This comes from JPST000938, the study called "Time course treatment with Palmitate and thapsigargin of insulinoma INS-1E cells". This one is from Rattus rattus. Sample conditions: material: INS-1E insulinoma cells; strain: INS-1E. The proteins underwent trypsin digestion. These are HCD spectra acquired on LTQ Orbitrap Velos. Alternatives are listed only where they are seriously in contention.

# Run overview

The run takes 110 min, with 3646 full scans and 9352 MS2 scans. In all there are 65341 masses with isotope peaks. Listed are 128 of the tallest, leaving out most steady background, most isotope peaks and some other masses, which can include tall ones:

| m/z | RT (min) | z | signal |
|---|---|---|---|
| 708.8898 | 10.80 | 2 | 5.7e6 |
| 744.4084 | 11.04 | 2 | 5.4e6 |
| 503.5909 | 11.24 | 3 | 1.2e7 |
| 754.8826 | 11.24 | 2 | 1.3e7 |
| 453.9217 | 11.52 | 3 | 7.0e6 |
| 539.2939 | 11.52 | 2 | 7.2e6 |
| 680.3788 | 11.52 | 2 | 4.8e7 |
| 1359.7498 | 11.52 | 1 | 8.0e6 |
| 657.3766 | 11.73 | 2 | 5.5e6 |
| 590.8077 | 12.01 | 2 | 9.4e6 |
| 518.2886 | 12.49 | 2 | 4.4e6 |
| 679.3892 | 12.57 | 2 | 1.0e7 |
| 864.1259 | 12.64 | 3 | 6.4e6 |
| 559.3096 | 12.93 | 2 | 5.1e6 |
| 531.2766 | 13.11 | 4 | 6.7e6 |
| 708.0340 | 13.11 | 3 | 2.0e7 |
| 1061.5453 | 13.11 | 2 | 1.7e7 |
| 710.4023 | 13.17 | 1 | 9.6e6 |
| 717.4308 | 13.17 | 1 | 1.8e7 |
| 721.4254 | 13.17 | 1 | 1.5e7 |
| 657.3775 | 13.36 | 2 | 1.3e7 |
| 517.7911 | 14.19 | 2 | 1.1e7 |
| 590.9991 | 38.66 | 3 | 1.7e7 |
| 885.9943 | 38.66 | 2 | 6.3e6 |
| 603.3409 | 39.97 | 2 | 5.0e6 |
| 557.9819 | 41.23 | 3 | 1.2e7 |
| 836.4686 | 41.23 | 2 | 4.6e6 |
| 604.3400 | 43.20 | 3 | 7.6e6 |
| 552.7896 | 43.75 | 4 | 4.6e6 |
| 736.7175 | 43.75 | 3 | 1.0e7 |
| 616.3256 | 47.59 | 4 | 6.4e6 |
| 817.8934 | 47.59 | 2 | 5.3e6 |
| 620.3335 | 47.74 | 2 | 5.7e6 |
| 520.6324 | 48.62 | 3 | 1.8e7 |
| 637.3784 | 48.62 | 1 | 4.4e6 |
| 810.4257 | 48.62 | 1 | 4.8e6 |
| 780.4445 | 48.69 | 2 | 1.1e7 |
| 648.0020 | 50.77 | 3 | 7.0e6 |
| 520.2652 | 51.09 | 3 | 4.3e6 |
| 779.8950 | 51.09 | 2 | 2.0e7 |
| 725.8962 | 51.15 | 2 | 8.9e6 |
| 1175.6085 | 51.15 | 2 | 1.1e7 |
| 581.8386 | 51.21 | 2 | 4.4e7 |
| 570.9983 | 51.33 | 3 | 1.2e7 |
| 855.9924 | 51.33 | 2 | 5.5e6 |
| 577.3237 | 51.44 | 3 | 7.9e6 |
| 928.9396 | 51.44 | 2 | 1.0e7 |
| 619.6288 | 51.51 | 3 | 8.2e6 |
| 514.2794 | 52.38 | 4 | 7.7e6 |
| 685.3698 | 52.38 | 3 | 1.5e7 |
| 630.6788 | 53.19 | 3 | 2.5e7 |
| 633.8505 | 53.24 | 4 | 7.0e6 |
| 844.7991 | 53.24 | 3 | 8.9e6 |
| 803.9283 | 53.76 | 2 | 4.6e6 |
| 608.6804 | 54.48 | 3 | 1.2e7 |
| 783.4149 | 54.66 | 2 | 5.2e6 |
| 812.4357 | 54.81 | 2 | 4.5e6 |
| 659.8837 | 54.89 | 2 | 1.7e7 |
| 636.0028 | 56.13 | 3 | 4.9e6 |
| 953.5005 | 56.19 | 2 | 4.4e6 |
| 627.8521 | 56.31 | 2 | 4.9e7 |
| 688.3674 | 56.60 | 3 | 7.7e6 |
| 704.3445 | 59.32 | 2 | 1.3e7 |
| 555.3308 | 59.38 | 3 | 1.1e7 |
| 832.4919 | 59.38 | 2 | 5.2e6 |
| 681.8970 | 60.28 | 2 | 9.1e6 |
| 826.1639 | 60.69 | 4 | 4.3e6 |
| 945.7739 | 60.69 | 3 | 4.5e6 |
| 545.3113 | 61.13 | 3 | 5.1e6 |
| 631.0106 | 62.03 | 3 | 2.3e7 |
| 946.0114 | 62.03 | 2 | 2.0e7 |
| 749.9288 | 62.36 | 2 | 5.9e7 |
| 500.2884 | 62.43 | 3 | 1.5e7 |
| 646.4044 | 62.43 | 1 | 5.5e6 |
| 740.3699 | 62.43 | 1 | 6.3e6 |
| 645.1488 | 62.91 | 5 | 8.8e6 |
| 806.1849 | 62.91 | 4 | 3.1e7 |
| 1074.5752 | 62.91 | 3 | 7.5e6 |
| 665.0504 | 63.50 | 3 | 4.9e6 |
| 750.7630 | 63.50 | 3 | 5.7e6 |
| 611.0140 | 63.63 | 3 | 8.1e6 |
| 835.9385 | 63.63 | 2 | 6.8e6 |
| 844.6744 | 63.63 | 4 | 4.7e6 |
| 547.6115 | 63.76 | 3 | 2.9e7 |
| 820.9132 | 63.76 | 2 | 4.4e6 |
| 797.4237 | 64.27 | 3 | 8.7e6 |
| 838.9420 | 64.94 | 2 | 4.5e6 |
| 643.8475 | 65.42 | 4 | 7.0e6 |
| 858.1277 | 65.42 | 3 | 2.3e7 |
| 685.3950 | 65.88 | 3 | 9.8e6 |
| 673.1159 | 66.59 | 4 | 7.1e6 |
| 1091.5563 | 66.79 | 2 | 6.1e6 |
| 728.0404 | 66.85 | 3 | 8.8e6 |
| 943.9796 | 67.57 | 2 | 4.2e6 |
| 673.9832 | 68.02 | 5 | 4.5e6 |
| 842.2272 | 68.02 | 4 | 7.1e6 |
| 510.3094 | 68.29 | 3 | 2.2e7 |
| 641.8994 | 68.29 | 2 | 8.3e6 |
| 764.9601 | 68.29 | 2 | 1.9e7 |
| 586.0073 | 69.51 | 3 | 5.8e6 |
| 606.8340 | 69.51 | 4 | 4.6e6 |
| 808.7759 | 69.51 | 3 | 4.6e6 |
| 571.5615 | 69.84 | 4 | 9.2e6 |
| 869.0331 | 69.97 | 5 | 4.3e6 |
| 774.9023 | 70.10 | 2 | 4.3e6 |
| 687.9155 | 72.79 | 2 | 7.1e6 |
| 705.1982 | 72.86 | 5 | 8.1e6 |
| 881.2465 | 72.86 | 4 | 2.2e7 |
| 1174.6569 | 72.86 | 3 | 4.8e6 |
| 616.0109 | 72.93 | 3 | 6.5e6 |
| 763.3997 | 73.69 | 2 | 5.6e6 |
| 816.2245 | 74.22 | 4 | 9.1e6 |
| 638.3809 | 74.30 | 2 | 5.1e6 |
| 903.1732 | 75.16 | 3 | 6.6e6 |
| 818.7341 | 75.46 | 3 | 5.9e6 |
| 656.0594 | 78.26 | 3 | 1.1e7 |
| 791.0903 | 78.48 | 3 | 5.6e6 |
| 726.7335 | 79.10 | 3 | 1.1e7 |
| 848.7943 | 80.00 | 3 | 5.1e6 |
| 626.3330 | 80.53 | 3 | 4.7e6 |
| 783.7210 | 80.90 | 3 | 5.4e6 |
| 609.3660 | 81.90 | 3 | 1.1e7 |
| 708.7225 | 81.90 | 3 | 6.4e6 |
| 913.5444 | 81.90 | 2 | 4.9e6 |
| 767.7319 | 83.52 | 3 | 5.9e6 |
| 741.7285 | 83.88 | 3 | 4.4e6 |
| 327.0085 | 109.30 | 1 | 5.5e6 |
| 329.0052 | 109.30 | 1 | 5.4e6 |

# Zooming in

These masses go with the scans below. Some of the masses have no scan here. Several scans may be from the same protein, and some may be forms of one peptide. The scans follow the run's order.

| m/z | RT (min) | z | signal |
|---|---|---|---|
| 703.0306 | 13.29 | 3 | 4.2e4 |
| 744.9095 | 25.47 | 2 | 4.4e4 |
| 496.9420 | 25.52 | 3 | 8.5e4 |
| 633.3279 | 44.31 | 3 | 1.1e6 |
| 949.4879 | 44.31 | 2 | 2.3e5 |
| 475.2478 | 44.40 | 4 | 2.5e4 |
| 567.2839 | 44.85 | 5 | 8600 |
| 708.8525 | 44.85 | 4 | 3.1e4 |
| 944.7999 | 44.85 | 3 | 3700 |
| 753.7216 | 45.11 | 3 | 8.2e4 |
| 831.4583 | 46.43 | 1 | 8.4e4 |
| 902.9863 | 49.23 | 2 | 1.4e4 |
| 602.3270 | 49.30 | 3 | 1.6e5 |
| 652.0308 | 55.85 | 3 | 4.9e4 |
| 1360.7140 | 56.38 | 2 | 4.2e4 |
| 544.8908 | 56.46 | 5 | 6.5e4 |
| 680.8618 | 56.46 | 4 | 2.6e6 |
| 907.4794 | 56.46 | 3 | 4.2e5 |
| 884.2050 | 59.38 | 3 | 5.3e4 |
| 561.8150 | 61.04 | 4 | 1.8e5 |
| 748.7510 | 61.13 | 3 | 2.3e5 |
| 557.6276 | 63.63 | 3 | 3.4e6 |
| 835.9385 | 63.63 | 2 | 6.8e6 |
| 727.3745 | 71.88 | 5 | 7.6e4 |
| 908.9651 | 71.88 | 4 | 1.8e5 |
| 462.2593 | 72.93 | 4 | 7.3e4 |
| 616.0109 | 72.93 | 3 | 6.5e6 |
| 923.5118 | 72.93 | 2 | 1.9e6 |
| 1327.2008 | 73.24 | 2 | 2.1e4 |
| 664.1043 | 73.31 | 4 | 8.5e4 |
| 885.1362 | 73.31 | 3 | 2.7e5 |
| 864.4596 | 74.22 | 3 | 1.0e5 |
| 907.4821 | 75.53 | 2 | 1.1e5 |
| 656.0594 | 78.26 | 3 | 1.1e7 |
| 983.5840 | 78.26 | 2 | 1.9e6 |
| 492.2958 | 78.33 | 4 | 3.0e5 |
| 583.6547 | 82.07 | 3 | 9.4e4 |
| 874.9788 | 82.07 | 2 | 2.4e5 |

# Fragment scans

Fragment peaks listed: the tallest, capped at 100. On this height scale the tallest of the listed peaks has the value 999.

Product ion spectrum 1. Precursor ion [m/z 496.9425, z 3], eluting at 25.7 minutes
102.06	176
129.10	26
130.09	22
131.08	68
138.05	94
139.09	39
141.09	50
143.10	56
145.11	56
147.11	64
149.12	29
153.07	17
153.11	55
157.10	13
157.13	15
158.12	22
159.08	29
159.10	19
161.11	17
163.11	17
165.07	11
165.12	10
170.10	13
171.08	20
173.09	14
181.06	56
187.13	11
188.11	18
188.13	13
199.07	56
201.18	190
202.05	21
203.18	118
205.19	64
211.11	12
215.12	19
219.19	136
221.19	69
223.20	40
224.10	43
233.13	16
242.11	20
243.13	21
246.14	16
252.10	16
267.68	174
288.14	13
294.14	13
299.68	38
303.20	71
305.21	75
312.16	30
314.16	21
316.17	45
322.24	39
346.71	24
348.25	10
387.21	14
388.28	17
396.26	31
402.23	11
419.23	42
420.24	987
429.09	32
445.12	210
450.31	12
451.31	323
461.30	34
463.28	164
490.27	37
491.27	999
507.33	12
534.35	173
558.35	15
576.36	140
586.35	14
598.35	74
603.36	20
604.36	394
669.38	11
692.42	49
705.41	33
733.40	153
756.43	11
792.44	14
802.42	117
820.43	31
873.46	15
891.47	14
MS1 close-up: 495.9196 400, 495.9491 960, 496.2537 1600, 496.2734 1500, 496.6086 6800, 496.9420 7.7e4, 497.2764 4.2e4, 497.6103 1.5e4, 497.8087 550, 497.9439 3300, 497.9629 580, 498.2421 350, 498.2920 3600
Peak labels: y1 = 451.31, y2 = 598.35, y2++ = 299.68, y3 = 669.38, y4 = 756.43, b1 = 420.24, b2 = 491.27, b3 = 604.36, b4 = 733.40, b5 = 820.43, b6 = 891.47, y2-CH4SO = 534.35, y2-CH4SO++ = 267.68, y4-CH4SO = 692.42, b3-H2O = 586.35, b5-H2O = 802.42, b6-H2O = 873.46, a2 = 463.28, a3 = 576.36, a4 = 705.41, a5 = 792.44, SA-CO internal = 131.08, SA internal = 159.08, LE internal = 243.13, immonium E = 102.06, intact tag = 305.21
ID: (+304.21)-DALESAM(+15.99)K(+304.21)
Confidence: 0.99

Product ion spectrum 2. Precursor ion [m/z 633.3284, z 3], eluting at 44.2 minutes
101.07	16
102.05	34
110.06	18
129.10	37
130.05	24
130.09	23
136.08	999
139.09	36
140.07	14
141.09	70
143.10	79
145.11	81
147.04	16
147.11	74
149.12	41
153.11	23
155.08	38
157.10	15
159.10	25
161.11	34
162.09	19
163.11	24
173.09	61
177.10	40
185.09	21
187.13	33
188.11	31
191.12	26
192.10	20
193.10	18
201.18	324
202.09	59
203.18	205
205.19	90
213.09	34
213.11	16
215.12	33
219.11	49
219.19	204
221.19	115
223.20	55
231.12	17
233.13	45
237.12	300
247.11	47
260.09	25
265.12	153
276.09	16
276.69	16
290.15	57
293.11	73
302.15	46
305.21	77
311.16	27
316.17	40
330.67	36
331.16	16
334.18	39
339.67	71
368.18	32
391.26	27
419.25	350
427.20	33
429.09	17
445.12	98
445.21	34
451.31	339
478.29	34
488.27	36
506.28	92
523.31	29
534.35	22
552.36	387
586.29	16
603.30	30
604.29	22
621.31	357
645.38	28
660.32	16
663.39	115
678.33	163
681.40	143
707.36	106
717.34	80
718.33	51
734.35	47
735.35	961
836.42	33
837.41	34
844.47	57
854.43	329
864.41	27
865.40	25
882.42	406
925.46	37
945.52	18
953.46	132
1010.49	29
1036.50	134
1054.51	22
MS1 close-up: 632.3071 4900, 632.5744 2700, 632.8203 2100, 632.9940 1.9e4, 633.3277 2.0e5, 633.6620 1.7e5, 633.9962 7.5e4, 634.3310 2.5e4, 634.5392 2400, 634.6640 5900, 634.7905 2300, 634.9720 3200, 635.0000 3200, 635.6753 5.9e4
Peak labels: y1 = 451.31, y2 = 552.36, y2++ = 276.69, y3 = 681.40, y4 = 844.47, y5 = 945.52, b1 = 419.25, b2 = 506.28, b3 = 621.31, b4 = 678.33, b5 = 735.35, b6 = 882.42, b7 = 953.46, b8 = 1054.51, y2-H2O = 534.35, y3-H2O = 663.39, b2-H2O = 488.27, b3-H2O = 603.30, b3-NH3 = 604.29, b4-H2O = 660.32, b5-H2O = 717.34, b5-NH3 = 718.33, b6-H2O = 864.41, b6-NH3 = 865.40, b8-H2O = 1036.50, a1 = 391.26, a2 = 478.29, a5 = 707.36, a6 = 854.43, a7 = 925.46, AT-H2O internal = 155.08, AT internal = 173.09, FA-CO internal = 191.12, FA internal = 219.11, TY-CO internal = 237.12, TY-H2O internal = 247.11, SDG internal = 260.09, TY internal = 265.12, YE internal = 293.11, immonium E = 102.05, immonium Y = 136.08, intact tag = 305.21
ID: (+304.21)-NSDGGFATYETK(+304.21)
Confidence: 0.99

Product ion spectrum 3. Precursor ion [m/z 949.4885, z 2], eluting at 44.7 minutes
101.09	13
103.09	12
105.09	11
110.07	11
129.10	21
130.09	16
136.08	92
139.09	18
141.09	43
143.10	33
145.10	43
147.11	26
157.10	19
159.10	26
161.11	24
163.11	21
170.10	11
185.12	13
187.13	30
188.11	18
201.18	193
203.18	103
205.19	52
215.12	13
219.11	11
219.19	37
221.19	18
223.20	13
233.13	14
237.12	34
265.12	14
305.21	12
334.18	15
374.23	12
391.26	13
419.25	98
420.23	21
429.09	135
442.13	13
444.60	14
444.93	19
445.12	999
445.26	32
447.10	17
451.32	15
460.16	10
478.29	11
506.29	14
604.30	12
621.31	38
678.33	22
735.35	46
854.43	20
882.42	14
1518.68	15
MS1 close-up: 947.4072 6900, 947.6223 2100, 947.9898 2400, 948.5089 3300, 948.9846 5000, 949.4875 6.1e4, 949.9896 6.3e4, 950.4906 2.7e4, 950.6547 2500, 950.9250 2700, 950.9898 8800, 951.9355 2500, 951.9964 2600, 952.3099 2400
The same neutral mass as scan 2, in a different charge state and at about the same time. Recurring here: scan 2's b1, b2, b3, b4, b5, b6 and y1.
Peak labels: y1 = 451.32, b1 = 419.25, b2 = 506.29, b3 = 621.31, b4 = 678.33, b5 = 735.35, b6 = 882.42, a1 = 391.26, a2 = 478.29, a6 = 854.43, immonium Y = 136.08, intact tag = 305.21
ID: (+304.21)-NSDGGFATYETK(+304.21)
Confidence: 0.90

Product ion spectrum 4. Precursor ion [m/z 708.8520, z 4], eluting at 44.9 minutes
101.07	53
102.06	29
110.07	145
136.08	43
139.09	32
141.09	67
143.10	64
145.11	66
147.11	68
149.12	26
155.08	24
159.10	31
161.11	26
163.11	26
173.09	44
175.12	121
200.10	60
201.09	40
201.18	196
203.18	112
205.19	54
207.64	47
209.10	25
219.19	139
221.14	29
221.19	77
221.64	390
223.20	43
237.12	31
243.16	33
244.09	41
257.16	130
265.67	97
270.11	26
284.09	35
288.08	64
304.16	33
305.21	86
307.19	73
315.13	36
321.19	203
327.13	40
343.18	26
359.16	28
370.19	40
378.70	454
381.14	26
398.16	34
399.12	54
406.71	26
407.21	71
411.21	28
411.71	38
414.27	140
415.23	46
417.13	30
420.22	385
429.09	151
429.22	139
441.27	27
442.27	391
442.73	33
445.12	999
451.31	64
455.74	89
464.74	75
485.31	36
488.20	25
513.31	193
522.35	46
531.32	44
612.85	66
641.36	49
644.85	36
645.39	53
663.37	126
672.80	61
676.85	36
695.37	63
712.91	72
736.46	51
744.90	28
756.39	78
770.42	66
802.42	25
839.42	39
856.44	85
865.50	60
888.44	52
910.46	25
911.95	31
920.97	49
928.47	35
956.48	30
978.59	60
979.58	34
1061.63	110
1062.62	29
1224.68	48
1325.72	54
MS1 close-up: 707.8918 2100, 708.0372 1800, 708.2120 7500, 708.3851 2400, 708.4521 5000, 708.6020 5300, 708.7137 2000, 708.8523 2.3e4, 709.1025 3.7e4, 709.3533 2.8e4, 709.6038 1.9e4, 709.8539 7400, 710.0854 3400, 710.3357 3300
Peak labels: y1 = 175.12, y2 = 304.16, y3 = 736.46, y4 = 865.50, y5 = 978.59, y7++ = 644.85, y8++ = 695.37, y9++ = 744.90, y10++ = 802.42, y12++ = 888.44, b1 = 442.27, b1++ = 221.64, b2 = 513.31, b2++ = 257.16, b3 = 641.36, b3++ = 321.19, b4 = 756.39, b4++ = 378.70, b5++ = 429.22, b6 = 928.47, b6++ = 464.74, b10++ = 672.80, y6-CH4SO = 1061.63, y7-CH4SO = 1224.68, y7-CH4SO++ = 612.85, y8-CH4SO = 1325.72, y8-CH4SO++ = 663.37, y9-CH4SO++ = 712.91, y10-CH4SO++ = 770.42, y12-CH4SO++ = 856.44, b4-NH3++ = 370.19, b5-H2O = 839.42, b5-H2O++ = 420.22, b6-H2O = 910.46, b6-H2O++ = 455.74, a1 = 414.27, a2 = 485.31, TA-H2O internal = 155.08, TA internal = 173.09, AQ internal = 200.10, AE internal = 201.09, QD internal = 244.09, GDD internal = 288.08, AQD internal = 315.13, TAEG internal = 359.16, EGDD internal = 417.13, immonium Q = 101.07, immonium E = 102.06, immonium H = 110.07, immonium Y = 136.08, intact tag = 305.21, y5 isotope = 979.58, y6-CH4SO isotope = 1062.62
ID: (+304.21)-HAQDTAEGDDVTYM(+15.99)LEK(+304.21)ER
Confidence: 0.99

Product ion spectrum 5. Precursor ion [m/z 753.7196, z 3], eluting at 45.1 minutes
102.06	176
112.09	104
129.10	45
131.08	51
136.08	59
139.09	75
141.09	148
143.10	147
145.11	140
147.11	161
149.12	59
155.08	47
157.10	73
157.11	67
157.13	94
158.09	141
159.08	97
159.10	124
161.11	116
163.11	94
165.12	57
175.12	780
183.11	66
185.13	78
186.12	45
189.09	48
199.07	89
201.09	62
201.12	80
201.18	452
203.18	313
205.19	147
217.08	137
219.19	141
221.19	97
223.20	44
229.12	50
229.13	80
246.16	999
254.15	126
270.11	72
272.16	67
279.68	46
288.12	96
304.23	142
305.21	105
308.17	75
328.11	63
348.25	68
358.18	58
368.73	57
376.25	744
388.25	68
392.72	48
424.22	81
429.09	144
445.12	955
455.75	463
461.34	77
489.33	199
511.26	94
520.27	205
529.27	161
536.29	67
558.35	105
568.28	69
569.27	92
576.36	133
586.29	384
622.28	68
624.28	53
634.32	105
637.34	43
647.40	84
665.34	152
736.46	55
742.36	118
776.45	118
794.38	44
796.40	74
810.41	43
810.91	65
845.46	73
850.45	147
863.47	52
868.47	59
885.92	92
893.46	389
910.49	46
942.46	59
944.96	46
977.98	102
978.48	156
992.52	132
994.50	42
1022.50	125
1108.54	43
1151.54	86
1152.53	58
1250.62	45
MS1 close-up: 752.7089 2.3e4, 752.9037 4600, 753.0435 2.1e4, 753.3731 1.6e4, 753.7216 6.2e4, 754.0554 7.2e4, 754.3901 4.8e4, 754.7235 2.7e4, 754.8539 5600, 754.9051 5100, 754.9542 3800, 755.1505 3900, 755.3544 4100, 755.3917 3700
Peak labels: y1 = 175.12, y2 = 246.16, y5 = 529.27, y6 = 586.29, y9 = 910.49, y9++ = 455.75, y10++ = 520.27, y12++ = 634.32, y14++ = 742.36, y17++ = 885.92, y18++ = 942.46, b1 = 376.25, b2 = 489.33, b3 = 576.36, b4 = 647.40, b5 = 776.45, b6 = 863.47, b7 = 992.52, y1-H2O = 157.11, y1-NH3 = 158.09, y2-NH3 = 229.13, y5-H2O = 511.26, y6-H2O = 568.28, y6-NH3 = 569.27, y8-NH3 = 796.40, y9-NH3 = 893.46, y10-NH3 = 1022.50, y11-NH3 = 1151.54, y12-NH3 = 1250.62, b3-H2O = 558.35, b6-H2O = 845.46, a1 = 348.25, a2 = 461.34, SA-CO internal = 131.08, GP internal = 155.08, SA internal = 159.08, LS-H2O internal = 183.11, ES-CO internal = 189.09, ES-H2O internal = 199.07, AE internal = 201.09, LS internal = 201.12, ES internal = 217.08, EV internal = 229.12, LSA-H2O internal = 254.15, SAE-H2O internal = 270.11, LSA internal = 272.16, SAE internal = 288.12, PARGPG internal = 536.29, immonium E = 102.06, immonium R-NH3 = 112.09, intact tag = 305.21, y11-NH3 isotope = 1152.53
ID: (+304.21)-ALSAESEVEEPARGPGEAR
Confidence: 0.99

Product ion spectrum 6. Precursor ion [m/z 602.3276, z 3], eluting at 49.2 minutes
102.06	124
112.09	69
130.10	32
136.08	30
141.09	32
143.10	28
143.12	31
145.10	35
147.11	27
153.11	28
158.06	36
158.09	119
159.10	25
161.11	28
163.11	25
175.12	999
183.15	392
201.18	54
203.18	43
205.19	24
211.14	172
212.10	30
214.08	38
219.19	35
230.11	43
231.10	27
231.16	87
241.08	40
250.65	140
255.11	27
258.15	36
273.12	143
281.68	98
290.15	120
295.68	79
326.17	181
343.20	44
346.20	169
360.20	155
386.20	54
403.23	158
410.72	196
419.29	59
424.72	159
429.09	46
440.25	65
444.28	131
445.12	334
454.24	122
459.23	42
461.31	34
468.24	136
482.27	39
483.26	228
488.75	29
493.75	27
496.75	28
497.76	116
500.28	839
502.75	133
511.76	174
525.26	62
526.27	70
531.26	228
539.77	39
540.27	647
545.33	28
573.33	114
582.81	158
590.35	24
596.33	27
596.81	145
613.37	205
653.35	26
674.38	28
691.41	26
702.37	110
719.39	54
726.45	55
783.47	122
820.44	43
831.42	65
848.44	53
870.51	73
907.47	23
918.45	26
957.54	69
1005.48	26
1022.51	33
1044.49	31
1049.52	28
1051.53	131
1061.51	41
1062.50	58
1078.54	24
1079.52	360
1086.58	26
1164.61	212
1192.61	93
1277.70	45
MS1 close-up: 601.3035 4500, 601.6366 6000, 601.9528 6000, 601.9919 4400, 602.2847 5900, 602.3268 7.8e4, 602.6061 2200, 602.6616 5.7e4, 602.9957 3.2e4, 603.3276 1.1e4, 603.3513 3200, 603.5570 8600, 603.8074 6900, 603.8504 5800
Peak labels: y1 = 175.12, y2 = 290.15, y3 = 403.23, y4 = 500.28, y4++ = 250.65, y5 = 613.37, y6 = 726.45, y7 = 783.47, y8 = 870.51, y9 = 957.54, y10 = 1086.58, b1 = 461.31, b1++ = 231.16, b2 = 590.35, b2++ = 295.68, b3 = 719.39, b3++ = 360.20, b4 = 848.44, b4++ = 424.72, b5++ = 468.24, b6 = 1022.51, b6++ = 511.76, b7 = 1079.52, b7++ = 540.27, b8 = 1192.61, b8++ = 596.81, b9++ = 653.35, y1-NH3 = 158.09, y2-NH3 = 273.12, y3-NH3 = 386.20, y4-H2O = 482.27, y4-NH3 = 483.26, b2-NH3 = 573.33, b3-NH3 = 702.37, b4-NH3 = 831.42, b5-NH3 = 918.45, b5-H2O++ = 459.23, b6-NH3 = 1005.48, b6-H2O++ = 502.75, b7-H2O = 1061.51, b7-NH3 = 1062.50, b7-H2O++ = 531.26, a3 = 691.41, a4 = 820.44, a7 = 1051.53, a8 = 1164.61, LP-CO internal = 183.15, LP internal = 211.14, SGL internal = 258.15, PID internal = 326.17, immonium E = 102.06, immonium R-NH3 = 112.09
ID: (+304.21)-REEESSGLLPIDR
Confidence: 0.99

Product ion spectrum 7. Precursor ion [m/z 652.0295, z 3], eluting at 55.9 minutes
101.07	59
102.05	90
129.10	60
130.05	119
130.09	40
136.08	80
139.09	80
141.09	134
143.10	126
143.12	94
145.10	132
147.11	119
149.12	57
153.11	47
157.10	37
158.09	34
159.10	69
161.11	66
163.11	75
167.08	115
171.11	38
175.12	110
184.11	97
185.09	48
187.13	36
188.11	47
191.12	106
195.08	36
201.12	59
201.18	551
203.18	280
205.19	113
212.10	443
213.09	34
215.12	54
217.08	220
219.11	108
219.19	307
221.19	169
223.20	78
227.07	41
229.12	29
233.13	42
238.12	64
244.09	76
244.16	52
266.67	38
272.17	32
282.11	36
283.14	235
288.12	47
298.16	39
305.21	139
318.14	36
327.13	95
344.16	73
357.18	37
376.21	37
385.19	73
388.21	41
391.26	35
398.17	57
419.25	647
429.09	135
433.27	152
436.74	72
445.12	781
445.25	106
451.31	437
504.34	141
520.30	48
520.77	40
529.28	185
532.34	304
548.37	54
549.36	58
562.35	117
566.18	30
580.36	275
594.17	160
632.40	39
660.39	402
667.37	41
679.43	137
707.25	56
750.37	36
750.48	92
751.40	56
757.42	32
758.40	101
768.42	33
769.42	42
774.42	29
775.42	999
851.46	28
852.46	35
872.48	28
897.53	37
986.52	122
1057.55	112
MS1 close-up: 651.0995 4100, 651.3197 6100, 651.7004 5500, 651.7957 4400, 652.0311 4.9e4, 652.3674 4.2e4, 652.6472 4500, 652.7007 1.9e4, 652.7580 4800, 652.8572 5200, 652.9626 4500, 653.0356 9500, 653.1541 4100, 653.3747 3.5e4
Peak labels: y1 = 451.31, y2 = 580.36, y3 = 679.43, y5 = 897.53, y11++ = 768.42, b1 = 419.25, b2 = 532.34, b3 = 660.39, b4 = 775.42, b5 = 872.48, b6 = 986.52, b7 = 1057.55, y2-H2O = 562.35, b4-H2O = 757.42, b4-NH3 = 758.40, a1 = 391.26, a2 = 504.34, a3 = 632.40, PNA internal = 283.14, DPN internal = 327.13, LQD internal = 357.18, DPNA internal = 398.17, immonium Q = 101.07, immonium E = 102.05, intact tag = 305.21
ID: (+304.21)-NLQDPNAFAVEK(+304.21)
Confidence: 0.99

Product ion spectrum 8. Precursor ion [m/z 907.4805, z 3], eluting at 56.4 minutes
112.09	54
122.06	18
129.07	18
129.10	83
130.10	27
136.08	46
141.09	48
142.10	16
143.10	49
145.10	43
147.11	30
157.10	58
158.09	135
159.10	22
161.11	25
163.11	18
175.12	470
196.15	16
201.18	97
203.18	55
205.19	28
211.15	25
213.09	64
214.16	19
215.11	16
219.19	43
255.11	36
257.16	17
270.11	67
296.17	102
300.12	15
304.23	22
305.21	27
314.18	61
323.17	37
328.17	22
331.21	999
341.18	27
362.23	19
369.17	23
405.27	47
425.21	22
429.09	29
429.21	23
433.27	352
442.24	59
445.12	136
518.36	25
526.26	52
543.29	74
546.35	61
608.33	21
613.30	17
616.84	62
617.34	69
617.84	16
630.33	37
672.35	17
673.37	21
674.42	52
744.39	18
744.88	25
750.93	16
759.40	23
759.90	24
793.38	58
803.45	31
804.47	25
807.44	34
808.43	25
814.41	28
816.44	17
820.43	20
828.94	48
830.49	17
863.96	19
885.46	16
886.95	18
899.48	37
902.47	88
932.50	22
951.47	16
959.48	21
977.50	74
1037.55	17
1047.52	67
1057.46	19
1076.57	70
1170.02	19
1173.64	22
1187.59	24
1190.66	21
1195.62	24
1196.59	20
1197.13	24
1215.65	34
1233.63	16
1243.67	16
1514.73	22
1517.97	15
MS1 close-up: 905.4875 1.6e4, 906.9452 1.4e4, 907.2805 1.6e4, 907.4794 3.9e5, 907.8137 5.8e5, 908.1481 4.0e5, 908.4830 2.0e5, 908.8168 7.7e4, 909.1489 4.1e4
Peak labels: y1 = 175.12, y3 = 331.21, y5 = 543.29, y6 = 630.33, y7 = 793.38, y9 = 977.50, y10 = 1076.57, y11++ = 616.84, y14++ = 759.40, y17++ = 959.48, b1 = 433.27, b2 = 546.35, b3 = 674.42, b4 = 803.45, b5 = 932.50, b6 = 1047.52, b10++ = 744.88, b18++ = 1195.62, y1-NH3 = 158.09, y2-NH3 = 257.16, y3-NH3 = 314.18, y4-NH3 = 429.21, y4-NH3++ = 215.11, y5-NH3 = 526.26, y6-NH3 = 613.30, y11-NH3 = 1215.65, y11-NH3++ = 608.33, y15-NH3++ = 828.94, b11-NH3++ = 814.41, b12-NH3++ = 863.96, b13-NH3++ = 899.48, b15-NH3++ = 1037.55, a1 = 405.27, a2 = 518.36, GV-CO internal = 129.10, GV internal = 157.10, PD internal = 213.09, PDG internal = 270.11, SPD internal = 300.12, PDGV internal = 369.17, DRGI internal = 442.24, immonium R-NH3 = 112.09, immonium Y = 136.08, intact tag = 305.21, y11++ isotope = 617.34, y11++ 2nd isotope = 617.84, y14++ isotope = 759.90
ID: (+304.21)-QLQEEDRGIDRVAIYSPDGVR
Confidence: 0.99

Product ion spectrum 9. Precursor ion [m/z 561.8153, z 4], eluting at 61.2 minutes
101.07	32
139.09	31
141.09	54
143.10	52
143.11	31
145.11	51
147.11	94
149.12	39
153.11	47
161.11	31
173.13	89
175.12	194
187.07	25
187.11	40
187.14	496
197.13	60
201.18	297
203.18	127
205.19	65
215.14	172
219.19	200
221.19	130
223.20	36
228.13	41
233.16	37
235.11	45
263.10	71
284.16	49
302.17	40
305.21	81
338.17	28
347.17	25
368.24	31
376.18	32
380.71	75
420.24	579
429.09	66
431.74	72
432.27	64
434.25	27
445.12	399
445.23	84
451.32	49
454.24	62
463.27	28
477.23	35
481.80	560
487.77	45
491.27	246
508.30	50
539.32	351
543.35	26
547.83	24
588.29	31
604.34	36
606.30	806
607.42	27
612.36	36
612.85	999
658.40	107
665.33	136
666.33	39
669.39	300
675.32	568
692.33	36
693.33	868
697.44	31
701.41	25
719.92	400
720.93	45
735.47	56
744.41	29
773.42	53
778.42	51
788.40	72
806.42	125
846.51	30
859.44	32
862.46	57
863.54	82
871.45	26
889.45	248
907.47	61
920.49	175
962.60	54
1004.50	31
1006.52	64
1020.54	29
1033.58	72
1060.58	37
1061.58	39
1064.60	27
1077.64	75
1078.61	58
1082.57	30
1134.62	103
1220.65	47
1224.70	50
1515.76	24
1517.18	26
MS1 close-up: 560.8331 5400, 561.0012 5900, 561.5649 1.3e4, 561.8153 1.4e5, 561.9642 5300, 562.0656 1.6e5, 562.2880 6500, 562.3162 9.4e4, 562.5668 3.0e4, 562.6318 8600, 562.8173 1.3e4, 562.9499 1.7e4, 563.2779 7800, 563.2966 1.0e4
Peak labels: y1 = 175.12, y2 = 607.42, y3 = 735.47, y3++ = 368.24, y4 = 863.54, y4++ = 432.27, y5 = 962.60, y5++ = 481.80, y6 = 1077.64, y6++ = 539.32, y7 = 1224.70, y7++ = 612.85, y8++ = 669.39, y9++ = 719.92, b1 = 420.24, b2 = 491.27, b3 = 606.30, b4 = 693.33, b5 = 806.42, b6 = 907.47, b7 = 1020.54, y4-NH3 = 846.51, y6-NH3 = 1060.58, y7-NH3++ = 604.34, b3-H2O = 588.29, b4-H2O = 675.32, b5-H2O = 788.40, b6-H2O = 889.45, a2 = 463.27, a4 = 665.33, a5 = 778.42, AD internal = 187.07, IT-CO internal = 187.14, IT-H2O internal = 197.13, IT internal = 215.14, VQ internal = 228.13, FD-CO internal = 235.11, FD internal = 263.10, SIT-H2O internal = 284.16, SIT internal = 302.17, LFD internal = 376.18, TLFD internal = 477.23, immonium Q = 101.07, intact tag = 305.21, a4 isotope = 666.33, y6-NH3 isotope = 1061.58
ID: (+304.21)-DADSITLFDVQQK(+304.21)R
Confidence: 0.99

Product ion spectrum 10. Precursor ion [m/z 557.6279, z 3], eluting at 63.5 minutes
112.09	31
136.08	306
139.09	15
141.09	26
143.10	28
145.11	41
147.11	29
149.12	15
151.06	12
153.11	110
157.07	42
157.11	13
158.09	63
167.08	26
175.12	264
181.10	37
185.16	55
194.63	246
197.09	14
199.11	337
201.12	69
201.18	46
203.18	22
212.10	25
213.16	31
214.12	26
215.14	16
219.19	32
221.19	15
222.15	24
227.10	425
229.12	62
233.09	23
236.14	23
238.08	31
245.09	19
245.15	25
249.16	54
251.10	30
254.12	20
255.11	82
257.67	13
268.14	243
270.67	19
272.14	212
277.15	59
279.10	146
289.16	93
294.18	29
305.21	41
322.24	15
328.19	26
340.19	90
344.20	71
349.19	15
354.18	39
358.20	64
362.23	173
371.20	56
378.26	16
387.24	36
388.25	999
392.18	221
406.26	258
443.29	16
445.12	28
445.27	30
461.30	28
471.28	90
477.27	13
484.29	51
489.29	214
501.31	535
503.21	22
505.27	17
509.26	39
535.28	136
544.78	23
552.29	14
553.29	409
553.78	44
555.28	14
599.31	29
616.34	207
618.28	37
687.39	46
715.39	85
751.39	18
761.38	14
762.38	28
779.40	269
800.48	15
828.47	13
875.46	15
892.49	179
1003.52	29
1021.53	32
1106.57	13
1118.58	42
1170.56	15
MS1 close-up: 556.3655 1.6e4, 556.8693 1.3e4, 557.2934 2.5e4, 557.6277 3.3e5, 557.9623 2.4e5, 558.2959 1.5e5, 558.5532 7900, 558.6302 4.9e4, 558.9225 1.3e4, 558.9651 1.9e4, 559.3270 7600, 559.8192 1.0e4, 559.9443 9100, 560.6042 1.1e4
Peak labels: y1 = 175.12, y2 = 289.16, y4 = 501.31, y5 = 616.34, y8 = 1021.53, y9 = 1118.58, b1 = 406.26, b2 = 553.29, b4 = 779.40, b5 = 892.49, b7 = 1170.56, y1-H2O = 157.11, y1-NH3 = 158.09, y2-NH3 = 272.14, y3-NH3 = 371.20, y4-NH3 = 484.29, y5-NH3 = 599.31, y6-NH3 = 762.38, y7-NH3 = 875.46, y8-H2O = 1003.52, b2-CH4SO = 489.29, b2-H2O = 535.28, b4-CH4SO = 715.39, b4-H2O = 761.38, b5-CH4SO = 828.47, b7-CH4SO = 1106.57, a1 = 378.26, a4 = 751.39, DLV internal = 328.19, PEL internal = 340.19, LYD internal = 392.18, LYDL internal = 505.27, PELYD internal = 618.28, immonium R-NH3 = 112.09, immonium Y = 136.08, intact tag = 305.21
ID: (+304.21)-TM(+15.99)PELYDLVNR
Confidence: 0.99

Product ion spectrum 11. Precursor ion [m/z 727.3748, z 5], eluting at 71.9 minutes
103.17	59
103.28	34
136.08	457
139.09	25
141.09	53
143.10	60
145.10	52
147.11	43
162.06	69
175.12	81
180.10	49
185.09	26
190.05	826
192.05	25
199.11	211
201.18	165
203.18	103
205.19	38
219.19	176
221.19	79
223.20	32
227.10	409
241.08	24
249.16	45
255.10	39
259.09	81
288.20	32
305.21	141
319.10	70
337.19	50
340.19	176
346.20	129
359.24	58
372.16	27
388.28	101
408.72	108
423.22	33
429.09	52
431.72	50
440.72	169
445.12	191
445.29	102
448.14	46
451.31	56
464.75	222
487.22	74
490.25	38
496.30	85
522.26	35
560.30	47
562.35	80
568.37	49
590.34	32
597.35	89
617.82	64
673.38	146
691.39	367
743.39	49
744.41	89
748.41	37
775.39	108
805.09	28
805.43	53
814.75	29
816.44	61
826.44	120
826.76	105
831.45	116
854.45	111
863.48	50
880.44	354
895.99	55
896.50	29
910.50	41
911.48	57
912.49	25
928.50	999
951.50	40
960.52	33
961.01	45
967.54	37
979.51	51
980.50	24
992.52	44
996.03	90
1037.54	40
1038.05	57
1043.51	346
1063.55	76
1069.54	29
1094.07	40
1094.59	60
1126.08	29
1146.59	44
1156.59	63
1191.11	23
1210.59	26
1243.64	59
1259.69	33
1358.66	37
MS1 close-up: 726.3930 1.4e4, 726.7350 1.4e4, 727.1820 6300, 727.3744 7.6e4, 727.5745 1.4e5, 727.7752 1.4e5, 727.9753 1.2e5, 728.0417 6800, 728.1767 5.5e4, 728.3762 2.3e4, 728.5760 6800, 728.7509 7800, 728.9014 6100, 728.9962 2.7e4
Peak labels: y1 = 175.12, y2 = 288.20, y3 = 359.24, y4 = 496.30, y5 = 597.35, y6 = 744.41, y7 = 831.45, y8 = 928.50, y8++ = 464.75, y11 = 1243.64, y12 = 1358.66, y13++ = 895.99, y14++ = 960.52, y15++ = 996.03, y16++ = 1069.54, y17++ = 1126.08, b1 = 190.05, b2 = 319.10, b3 = 448.14, b4 = 880.44, b4++ = 440.72, b5 = 1043.51, b5++ = 522.26, b6 = 1156.59, y8-H2O = 910.50, y8-NH3 = 911.48, y14-H2O++ = 951.50, y16-CH4SO++ = 1037.54, y17-CH4SO++ = 1094.07, b2-CH4SO = 255.10, b4-CH4SO = 816.44, b4-H2O++ = 431.72, b5-CH4SO = 979.51, a1 = 162.06, PS internal = 185.09, PE-CO internal = 199.11, PE internal = 227.10, EE-H2O internal = 241.08, EE internal = 259.09, LPE internal = 340.19, PELM(+15.99) internal = 487.22, EK(+304.21) internal = 562.35, EEK(+304.21)-H2O internal = 673.38, EEK(+304.21) internal = 691.39, AEK(+304.21)D internal = 748.41, EEK(+304.21)Y internal = 854.45, immonium Y = 136.08, intact tag = 305.21, y13++ isotope = 896.50, y8-NH3 isotope = 912.49, y14++ isotope = 961.01, b5-CH4SO isotope = 980.50, y16-CH4SO++ isotope = 1038.05, y17-CH4SO++ isotope = 1094.59
ID: (+42.01)-M(+15.99)EEK(+304.21)YLPELM(+15.99)AEK(+304.21)DSLDPSFTHALR
Confidence: 0.99

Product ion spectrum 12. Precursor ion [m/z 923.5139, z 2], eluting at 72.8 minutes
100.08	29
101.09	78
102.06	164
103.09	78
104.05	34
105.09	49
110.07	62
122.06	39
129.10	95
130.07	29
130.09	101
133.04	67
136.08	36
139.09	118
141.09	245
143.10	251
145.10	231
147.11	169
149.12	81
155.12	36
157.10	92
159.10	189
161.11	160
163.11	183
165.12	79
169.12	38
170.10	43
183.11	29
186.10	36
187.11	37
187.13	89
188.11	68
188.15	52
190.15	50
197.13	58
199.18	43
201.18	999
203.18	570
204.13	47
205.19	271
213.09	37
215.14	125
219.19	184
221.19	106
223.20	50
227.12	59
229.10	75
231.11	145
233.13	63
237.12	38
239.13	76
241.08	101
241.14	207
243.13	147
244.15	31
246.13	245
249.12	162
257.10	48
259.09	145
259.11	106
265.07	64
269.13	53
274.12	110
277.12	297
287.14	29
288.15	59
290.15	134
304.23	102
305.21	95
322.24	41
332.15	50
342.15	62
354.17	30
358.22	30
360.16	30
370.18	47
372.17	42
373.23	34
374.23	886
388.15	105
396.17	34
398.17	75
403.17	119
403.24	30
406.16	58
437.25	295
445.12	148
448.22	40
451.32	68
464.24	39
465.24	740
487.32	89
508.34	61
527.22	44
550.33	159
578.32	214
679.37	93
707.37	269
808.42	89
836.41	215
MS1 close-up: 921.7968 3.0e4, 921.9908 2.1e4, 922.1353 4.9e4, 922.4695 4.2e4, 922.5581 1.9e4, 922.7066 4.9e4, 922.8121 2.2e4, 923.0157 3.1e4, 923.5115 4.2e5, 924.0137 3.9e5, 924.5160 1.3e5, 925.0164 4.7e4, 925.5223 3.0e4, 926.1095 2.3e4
Peak labels: y1 = 451.32, y2 = 508.34, b1 = 465.24, b2 = 578.32, b3 = 707.37, b4 = 836.41, a1 = 437.25, a2 = 550.33, a3 = 679.37, a4 = 808.42, immonium E = 102.06, immonium C(cam) = 133.04, intact tag = 305.21
ID: (+304.21)-C(+57.02)LEEFELLGK(+304.21)
Confidence: 0.99

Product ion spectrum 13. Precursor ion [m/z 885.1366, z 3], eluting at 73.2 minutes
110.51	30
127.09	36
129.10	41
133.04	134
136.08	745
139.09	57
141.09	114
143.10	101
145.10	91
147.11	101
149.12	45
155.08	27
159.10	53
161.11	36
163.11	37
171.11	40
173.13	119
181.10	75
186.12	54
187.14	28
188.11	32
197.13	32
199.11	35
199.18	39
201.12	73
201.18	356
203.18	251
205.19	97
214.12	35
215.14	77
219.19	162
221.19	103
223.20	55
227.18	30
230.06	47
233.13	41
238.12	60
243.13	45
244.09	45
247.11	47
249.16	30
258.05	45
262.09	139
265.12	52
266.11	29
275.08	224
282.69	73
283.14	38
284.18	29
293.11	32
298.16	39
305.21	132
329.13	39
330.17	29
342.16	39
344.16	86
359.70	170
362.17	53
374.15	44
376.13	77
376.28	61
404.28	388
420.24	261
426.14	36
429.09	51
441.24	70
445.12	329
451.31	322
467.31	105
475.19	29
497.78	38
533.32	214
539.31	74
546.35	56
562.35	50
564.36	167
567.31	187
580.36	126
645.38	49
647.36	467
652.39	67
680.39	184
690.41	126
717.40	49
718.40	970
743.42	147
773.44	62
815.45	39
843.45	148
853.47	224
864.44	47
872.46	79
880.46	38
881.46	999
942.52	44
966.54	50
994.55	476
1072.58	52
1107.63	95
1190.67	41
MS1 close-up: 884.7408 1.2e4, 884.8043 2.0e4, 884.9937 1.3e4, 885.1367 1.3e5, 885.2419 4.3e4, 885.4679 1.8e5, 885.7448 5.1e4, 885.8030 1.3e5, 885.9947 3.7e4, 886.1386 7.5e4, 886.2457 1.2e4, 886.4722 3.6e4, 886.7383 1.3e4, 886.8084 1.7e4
Peak labels: y1 = 451.31, y2 = 580.36, y3 = 743.42, y4 = 872.46, y6 = 1072.58, b1 = 404.28, b2 = 533.32, b3 = 647.36, b4 = 718.40, b5 = 881.46, b6 = 994.55, b7 = 1107.63, y2-H2O = 562.35, b5-NH3 = 864.44, b8-H2O = 1190.67, a1 = 376.28, a4 = 690.41, a5 = 853.47, a6 = 966.54, SL-CO internal = 173.13, NV-CO internal = 186.12, LT-CO internal = 187.14, LT-H2O internal = 197.13, IL-CO internal = 199.18, SL internal = 201.12, NV internal = 214.12, LT internal = 215.14, IL internal = 227.18, LE internal = 243.13, EN internal = 244.09, TC(+57.02) internal = 262.09, EY-CO internal = 265.12, C(+57.02)N internal = 275.08, EY internal = 293.11, SLE internal = 330.17, C(+57.02)NV internal = 374.15, TC(+57.02)N internal = 376.13, TC(+57.02)NV internal = 475.19, immonium C(cam) = 133.04, immonium Y = 136.08, intact tag = 305.21
ID: (+304.21)-VENAYILTC(+57.02)NVSLEYEK(+304.21)
Confidence: 0.99

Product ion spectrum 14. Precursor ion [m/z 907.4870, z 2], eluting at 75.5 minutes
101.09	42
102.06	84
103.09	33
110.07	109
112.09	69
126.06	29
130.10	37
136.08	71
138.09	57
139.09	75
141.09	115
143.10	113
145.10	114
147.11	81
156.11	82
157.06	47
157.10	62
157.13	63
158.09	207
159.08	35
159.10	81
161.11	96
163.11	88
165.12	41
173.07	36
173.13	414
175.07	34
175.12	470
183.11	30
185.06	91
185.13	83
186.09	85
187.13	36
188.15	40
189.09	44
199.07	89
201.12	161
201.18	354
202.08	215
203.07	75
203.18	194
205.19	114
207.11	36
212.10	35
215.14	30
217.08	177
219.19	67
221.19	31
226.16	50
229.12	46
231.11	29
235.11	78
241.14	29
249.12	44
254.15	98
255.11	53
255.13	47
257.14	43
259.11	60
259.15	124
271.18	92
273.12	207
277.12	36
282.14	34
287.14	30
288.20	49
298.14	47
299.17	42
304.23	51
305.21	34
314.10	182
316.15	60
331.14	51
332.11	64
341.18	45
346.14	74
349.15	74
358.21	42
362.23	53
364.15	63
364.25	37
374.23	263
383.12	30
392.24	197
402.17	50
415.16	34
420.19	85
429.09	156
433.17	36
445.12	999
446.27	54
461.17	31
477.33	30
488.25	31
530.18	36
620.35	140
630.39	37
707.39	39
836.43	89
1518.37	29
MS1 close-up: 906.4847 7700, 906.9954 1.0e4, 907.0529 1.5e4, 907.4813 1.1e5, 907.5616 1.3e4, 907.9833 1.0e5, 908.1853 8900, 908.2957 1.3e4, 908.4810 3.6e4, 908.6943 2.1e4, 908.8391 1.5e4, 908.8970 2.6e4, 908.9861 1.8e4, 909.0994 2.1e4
Peak labels: y1 = 175.12, y2 = 288.20, y4 = 446.27, y6 = 630.39, b1 = 392.24, b3 = 620.35, b4 = 707.39, b5 = 836.43, y1-NH3 = 158.09, y2-NH3 = 271.18, y3-NH3 = 358.21, a1 = 364.25, a2 = 477.33, immonium E = 102.06, immonium R-NH3 = 112.09, intact tag = 305.21
ID: (+304.21)-SIDSEFSNAIASIR
Confidence: 0.90

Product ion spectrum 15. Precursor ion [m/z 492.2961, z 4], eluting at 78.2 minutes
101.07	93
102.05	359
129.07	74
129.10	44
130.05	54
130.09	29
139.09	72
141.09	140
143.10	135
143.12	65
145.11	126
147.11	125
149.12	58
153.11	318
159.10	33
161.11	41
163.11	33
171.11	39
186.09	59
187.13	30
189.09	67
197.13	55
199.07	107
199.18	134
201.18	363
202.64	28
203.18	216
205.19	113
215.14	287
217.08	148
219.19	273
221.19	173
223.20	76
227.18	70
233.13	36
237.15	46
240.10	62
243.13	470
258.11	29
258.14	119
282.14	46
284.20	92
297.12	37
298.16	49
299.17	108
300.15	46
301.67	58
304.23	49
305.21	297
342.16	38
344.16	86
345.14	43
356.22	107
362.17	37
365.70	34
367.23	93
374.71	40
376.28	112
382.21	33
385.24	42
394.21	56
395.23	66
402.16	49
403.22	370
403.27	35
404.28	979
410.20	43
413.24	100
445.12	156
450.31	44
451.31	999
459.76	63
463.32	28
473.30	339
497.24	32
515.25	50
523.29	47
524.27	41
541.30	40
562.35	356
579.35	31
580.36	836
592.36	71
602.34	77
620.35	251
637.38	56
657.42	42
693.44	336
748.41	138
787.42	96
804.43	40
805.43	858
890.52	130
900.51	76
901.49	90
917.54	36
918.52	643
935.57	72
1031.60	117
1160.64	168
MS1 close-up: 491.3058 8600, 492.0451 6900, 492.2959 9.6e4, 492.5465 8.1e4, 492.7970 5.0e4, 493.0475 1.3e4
Peak labels: y1 = 451.31, y2 = 580.36, y3 = 693.44, y5 = 935.57, b1 = 404.28, b3 = 620.35, b4 = 748.41, b5 = 805.43, b6 = 918.52, b7 = 1031.60, b8 = 1160.64, y2-H2O = 562.35, b2-H2O = 473.30, b3-H2O = 602.34, b5-H2O = 787.42, b6-H2O = 900.51, b6-NH3 = 901.49, a1 = 376.28, a2 = 463.32, a3 = 592.36, a6 = 890.52, GL-CO internal = 143.12, GL internal = 171.11, QG internal = 186.09, SE-CO internal = 189.09, SE-H2O internal = 199.07, LI-CO internal = 199.18, IE-CO internal = 215.14, SE internal = 217.08, LI internal = 227.18, EQ-H2O internal = 240.10, IE internal = 243.13, EQ internal = 258.11, GLI internal = 284.20, QGL internal = 299.17, SEQ internal = 345.14, LIE internal = 356.22, SEQG internal = 402.16, GLIE internal = 413.24, immonium Q = 101.07, immonium E = 102.05, intact tag = 305.21
ID: (+304.21)-VSEQGLIEILEK(+304.21)
Confidence: 0.99

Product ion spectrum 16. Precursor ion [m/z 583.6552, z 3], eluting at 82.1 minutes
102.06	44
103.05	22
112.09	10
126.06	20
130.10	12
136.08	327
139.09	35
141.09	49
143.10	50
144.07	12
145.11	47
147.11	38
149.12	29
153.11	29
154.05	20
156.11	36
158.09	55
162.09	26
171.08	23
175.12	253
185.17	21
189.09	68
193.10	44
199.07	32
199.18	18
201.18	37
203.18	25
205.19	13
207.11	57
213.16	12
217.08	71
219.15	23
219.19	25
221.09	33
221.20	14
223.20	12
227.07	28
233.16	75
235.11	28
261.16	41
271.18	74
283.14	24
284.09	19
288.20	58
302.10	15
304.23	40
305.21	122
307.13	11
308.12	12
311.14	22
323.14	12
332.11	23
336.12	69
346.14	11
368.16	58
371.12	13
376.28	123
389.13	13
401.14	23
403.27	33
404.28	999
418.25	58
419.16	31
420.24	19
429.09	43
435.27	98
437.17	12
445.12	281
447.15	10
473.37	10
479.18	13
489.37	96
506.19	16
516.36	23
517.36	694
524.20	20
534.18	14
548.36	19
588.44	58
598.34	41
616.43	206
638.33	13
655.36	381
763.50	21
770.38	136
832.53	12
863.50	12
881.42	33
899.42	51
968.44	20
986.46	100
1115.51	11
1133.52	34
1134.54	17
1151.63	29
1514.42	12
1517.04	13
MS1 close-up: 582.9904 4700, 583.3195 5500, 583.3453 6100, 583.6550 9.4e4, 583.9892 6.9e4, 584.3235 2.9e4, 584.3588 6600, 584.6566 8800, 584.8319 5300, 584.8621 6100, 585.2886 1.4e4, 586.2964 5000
Peak labels: y1 = 175.12, y2 = 288.20, y3 = 435.27, y4 = 598.34, y5 = 655.36, y6 = 770.38, y7 = 899.42, y8 = 986.46, y9 = 1133.52, b1 = 404.28, b2 = 517.36, b3 = 616.43, b4 = 763.50, b8 = 1151.63, y1-NH3 = 158.09, y2-NH3 = 271.18, y3-NH3 = 418.25, y5-NH3 = 638.33, y7-H2O = 881.42, y8-H2O = 968.44, y9-H2O = 1115.51, b5-H2O = 832.53, a1 = 376.28, a2 = 489.37, a3 = 588.44, LV-CO internal = 185.17, SE-CO internal = 189.09, GY-CO internal = 193.10, SE-H2O internal = 199.07, FS-CO internal = 207.11, LV internal = 213.16, SE internal = 217.08, GY internal = 221.09, FL-CO internal = 233.16, FS internal = 235.11, FL internal = 261.16, YF-CO internal = 283.14, EDG-H2O internal = 284.09, EDG internal = 302.10, YF internal = 311.14, SED internal = 332.11, DGY internal = 336.12, GYF internal = 368.16, SEDG internal = 389.13, FSED internal = 479.18, immonium E = 102.06, immonium R-NH3 = 112.09, immonium Y = 136.08, intact tag = 305.21, y9 isotope = 1134.54
ID: (+304.21)-VLVFSEDGYFLR
Confidence: 0.99

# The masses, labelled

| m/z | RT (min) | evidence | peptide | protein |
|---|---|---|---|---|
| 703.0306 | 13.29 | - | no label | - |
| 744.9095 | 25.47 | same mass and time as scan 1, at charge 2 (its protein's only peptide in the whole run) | (+304.21)-DALESAM(+15.99)K(+304.21) | Sec16a (rests on one peptide) |
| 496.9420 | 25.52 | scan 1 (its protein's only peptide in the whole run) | (+304.21)-DALESAM(+15.99)K(+304.21) | Sec16a (rests on one peptide) |
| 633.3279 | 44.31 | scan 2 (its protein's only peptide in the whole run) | (+304.21)-NSDGGFATYETK(+304.21) | Lss (rests on one peptide) |
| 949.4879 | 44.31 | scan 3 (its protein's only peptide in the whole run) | (+304.21)-NSDGGFATYETK(+304.21) | Lss (rests on one peptide) |
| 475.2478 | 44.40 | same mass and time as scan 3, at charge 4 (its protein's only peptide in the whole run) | (+304.21)-NSDGGFATYETK(+304.21) | Lss (rests on one peptide) |
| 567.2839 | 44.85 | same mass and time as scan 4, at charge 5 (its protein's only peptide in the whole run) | (+304.21)-HAQDTAEGDDVTYM(+15.99)LEK(+304.21)ER | Cttnbp2nl (rests on one peptide) |
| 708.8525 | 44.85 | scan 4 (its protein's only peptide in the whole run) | (+304.21)-HAQDTAEGDDVTYM(+15.99)LEK(+304.21)ER | Cttnbp2nl (rests on one peptide) |
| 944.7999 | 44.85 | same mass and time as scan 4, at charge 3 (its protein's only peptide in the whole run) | (+304.21)-HAQDTAEGDDVTYM(+15.99)LEK(+304.21)ER | Cttnbp2nl (rests on one peptide) |
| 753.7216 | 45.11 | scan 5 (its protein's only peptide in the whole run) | (+304.21)-ALSAESEVEEPARGPGEAR | Znf513 (rests on one peptide) |
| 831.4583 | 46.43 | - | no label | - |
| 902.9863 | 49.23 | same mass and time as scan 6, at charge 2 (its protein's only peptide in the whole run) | (+304.21)-REEESSGLLPIDR | Lmo7 (rests on one peptide) |
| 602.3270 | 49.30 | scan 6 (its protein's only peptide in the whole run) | (+304.21)-REEESSGLLPIDR | Lmo7 (rests on one peptide) |
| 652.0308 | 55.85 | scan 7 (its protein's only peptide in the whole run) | (+304.21)-NLQDPNAFAVEK(+304.21) | Npat (rests on one peptide) |
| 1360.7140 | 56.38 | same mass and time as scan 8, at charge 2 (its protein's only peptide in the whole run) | (+304.21)-QLQEEDRGIDRVAIYSPDGVR | Mcu (rests on one peptide) |
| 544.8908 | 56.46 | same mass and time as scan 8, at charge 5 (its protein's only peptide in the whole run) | (+304.21)-QLQEEDRGIDRVAIYSPDGVR | Mcu (rests on one peptide) |
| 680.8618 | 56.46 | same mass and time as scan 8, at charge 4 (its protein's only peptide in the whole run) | (+304.21)-QLQEEDRGIDRVAIYSPDGVR | Mcu (rests on one peptide) |
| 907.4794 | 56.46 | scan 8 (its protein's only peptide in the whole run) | (+304.21)-QLQEEDRGIDRVAIYSPDGVR | Mcu (rests on one peptide) |
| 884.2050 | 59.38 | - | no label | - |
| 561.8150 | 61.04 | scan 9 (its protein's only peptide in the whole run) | (+304.21)-DADSITLFDVQQK(+304.21)R | Copa (rests on one peptide) |
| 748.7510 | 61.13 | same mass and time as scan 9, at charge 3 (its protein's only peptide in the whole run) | (+304.21)-DADSITLFDVQQK(+304.21)R | Copa (rests on one peptide) |
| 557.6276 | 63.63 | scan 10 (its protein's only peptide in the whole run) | (+304.21)-TM(+15.99)PELYDLVNR | Fuca1 (rests on one peptide) |
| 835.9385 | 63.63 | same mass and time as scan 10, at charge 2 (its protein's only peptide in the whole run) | (+304.21)-TM(+15.99)PELYDLVNR | Fuca1 (rests on one peptide) |
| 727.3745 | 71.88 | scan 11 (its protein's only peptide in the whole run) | (+42.01)-M(+15.99)EEK(+304.21)YLPELM(+15.99)AEK(+304.21)DSLDPSFTHALR | Khdrbs3 (rests on one peptide) |
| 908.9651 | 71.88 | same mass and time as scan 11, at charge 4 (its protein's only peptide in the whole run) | (+42.01)-M(+15.99)EEK(+304.21)YLPELM(+15.99)AEK(+304.21)DSLDPSFTHALR | Khdrbs3 (rests on one peptide) |
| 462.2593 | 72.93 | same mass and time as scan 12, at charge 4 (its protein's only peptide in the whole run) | (+304.21)-C(+57.02)LEEFELLGK(+304.21) | Eif3c (rests on one peptide) |
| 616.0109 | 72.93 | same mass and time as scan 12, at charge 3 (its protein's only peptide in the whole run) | (+304.21)-C(+57.02)LEEFELLGK(+304.21) | Eif3c (rests on one peptide) |
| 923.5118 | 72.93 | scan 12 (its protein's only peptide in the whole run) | (+304.21)-C(+57.02)LEEFELLGK(+304.21) | Eif3c (rests on one peptide) |
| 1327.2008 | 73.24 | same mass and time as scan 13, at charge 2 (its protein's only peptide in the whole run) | (+304.21)-VENAYILTC(+57.02)NVSLEYEK(+304.21) | Cct6a (rests on one peptide) |
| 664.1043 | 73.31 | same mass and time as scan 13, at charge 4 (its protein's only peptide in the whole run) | (+304.21)-VENAYILTC(+57.02)NVSLEYEK(+304.21) | Cct6a (rests on one peptide) |
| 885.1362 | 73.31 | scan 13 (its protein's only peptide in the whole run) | (+304.21)-VENAYILTC(+57.02)NVSLEYEK(+304.21) | Cct6a (rests on one peptide) |
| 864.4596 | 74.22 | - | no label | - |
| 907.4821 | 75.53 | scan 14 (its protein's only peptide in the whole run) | (+304.21)-SIDSEFSNAIASIR | Dner (rests on one peptide) |
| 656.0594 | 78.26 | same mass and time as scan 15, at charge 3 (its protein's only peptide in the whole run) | (+304.21)-VSEQGLIEILEK(+304.21) | Pdcd5 (rests on one peptide) |
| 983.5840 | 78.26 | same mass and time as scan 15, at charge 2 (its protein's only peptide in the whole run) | (+304.21)-VSEQGLIEILEK(+304.21) | Pdcd5 (rests on one peptide) |
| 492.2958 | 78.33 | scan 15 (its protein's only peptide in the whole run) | (+304.21)-VSEQGLIEILEK(+304.21) | Pdcd5 (rests on one peptide) |
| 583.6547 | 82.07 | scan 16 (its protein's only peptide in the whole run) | (+304.21)-VLVFSEDGYFLR | Nhlrc3 (rests on one peptide) |
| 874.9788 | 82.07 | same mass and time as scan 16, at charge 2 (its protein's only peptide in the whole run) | (+304.21)-VLVFSEDGYFLR | Nhlrc3 (rests on one peptide) |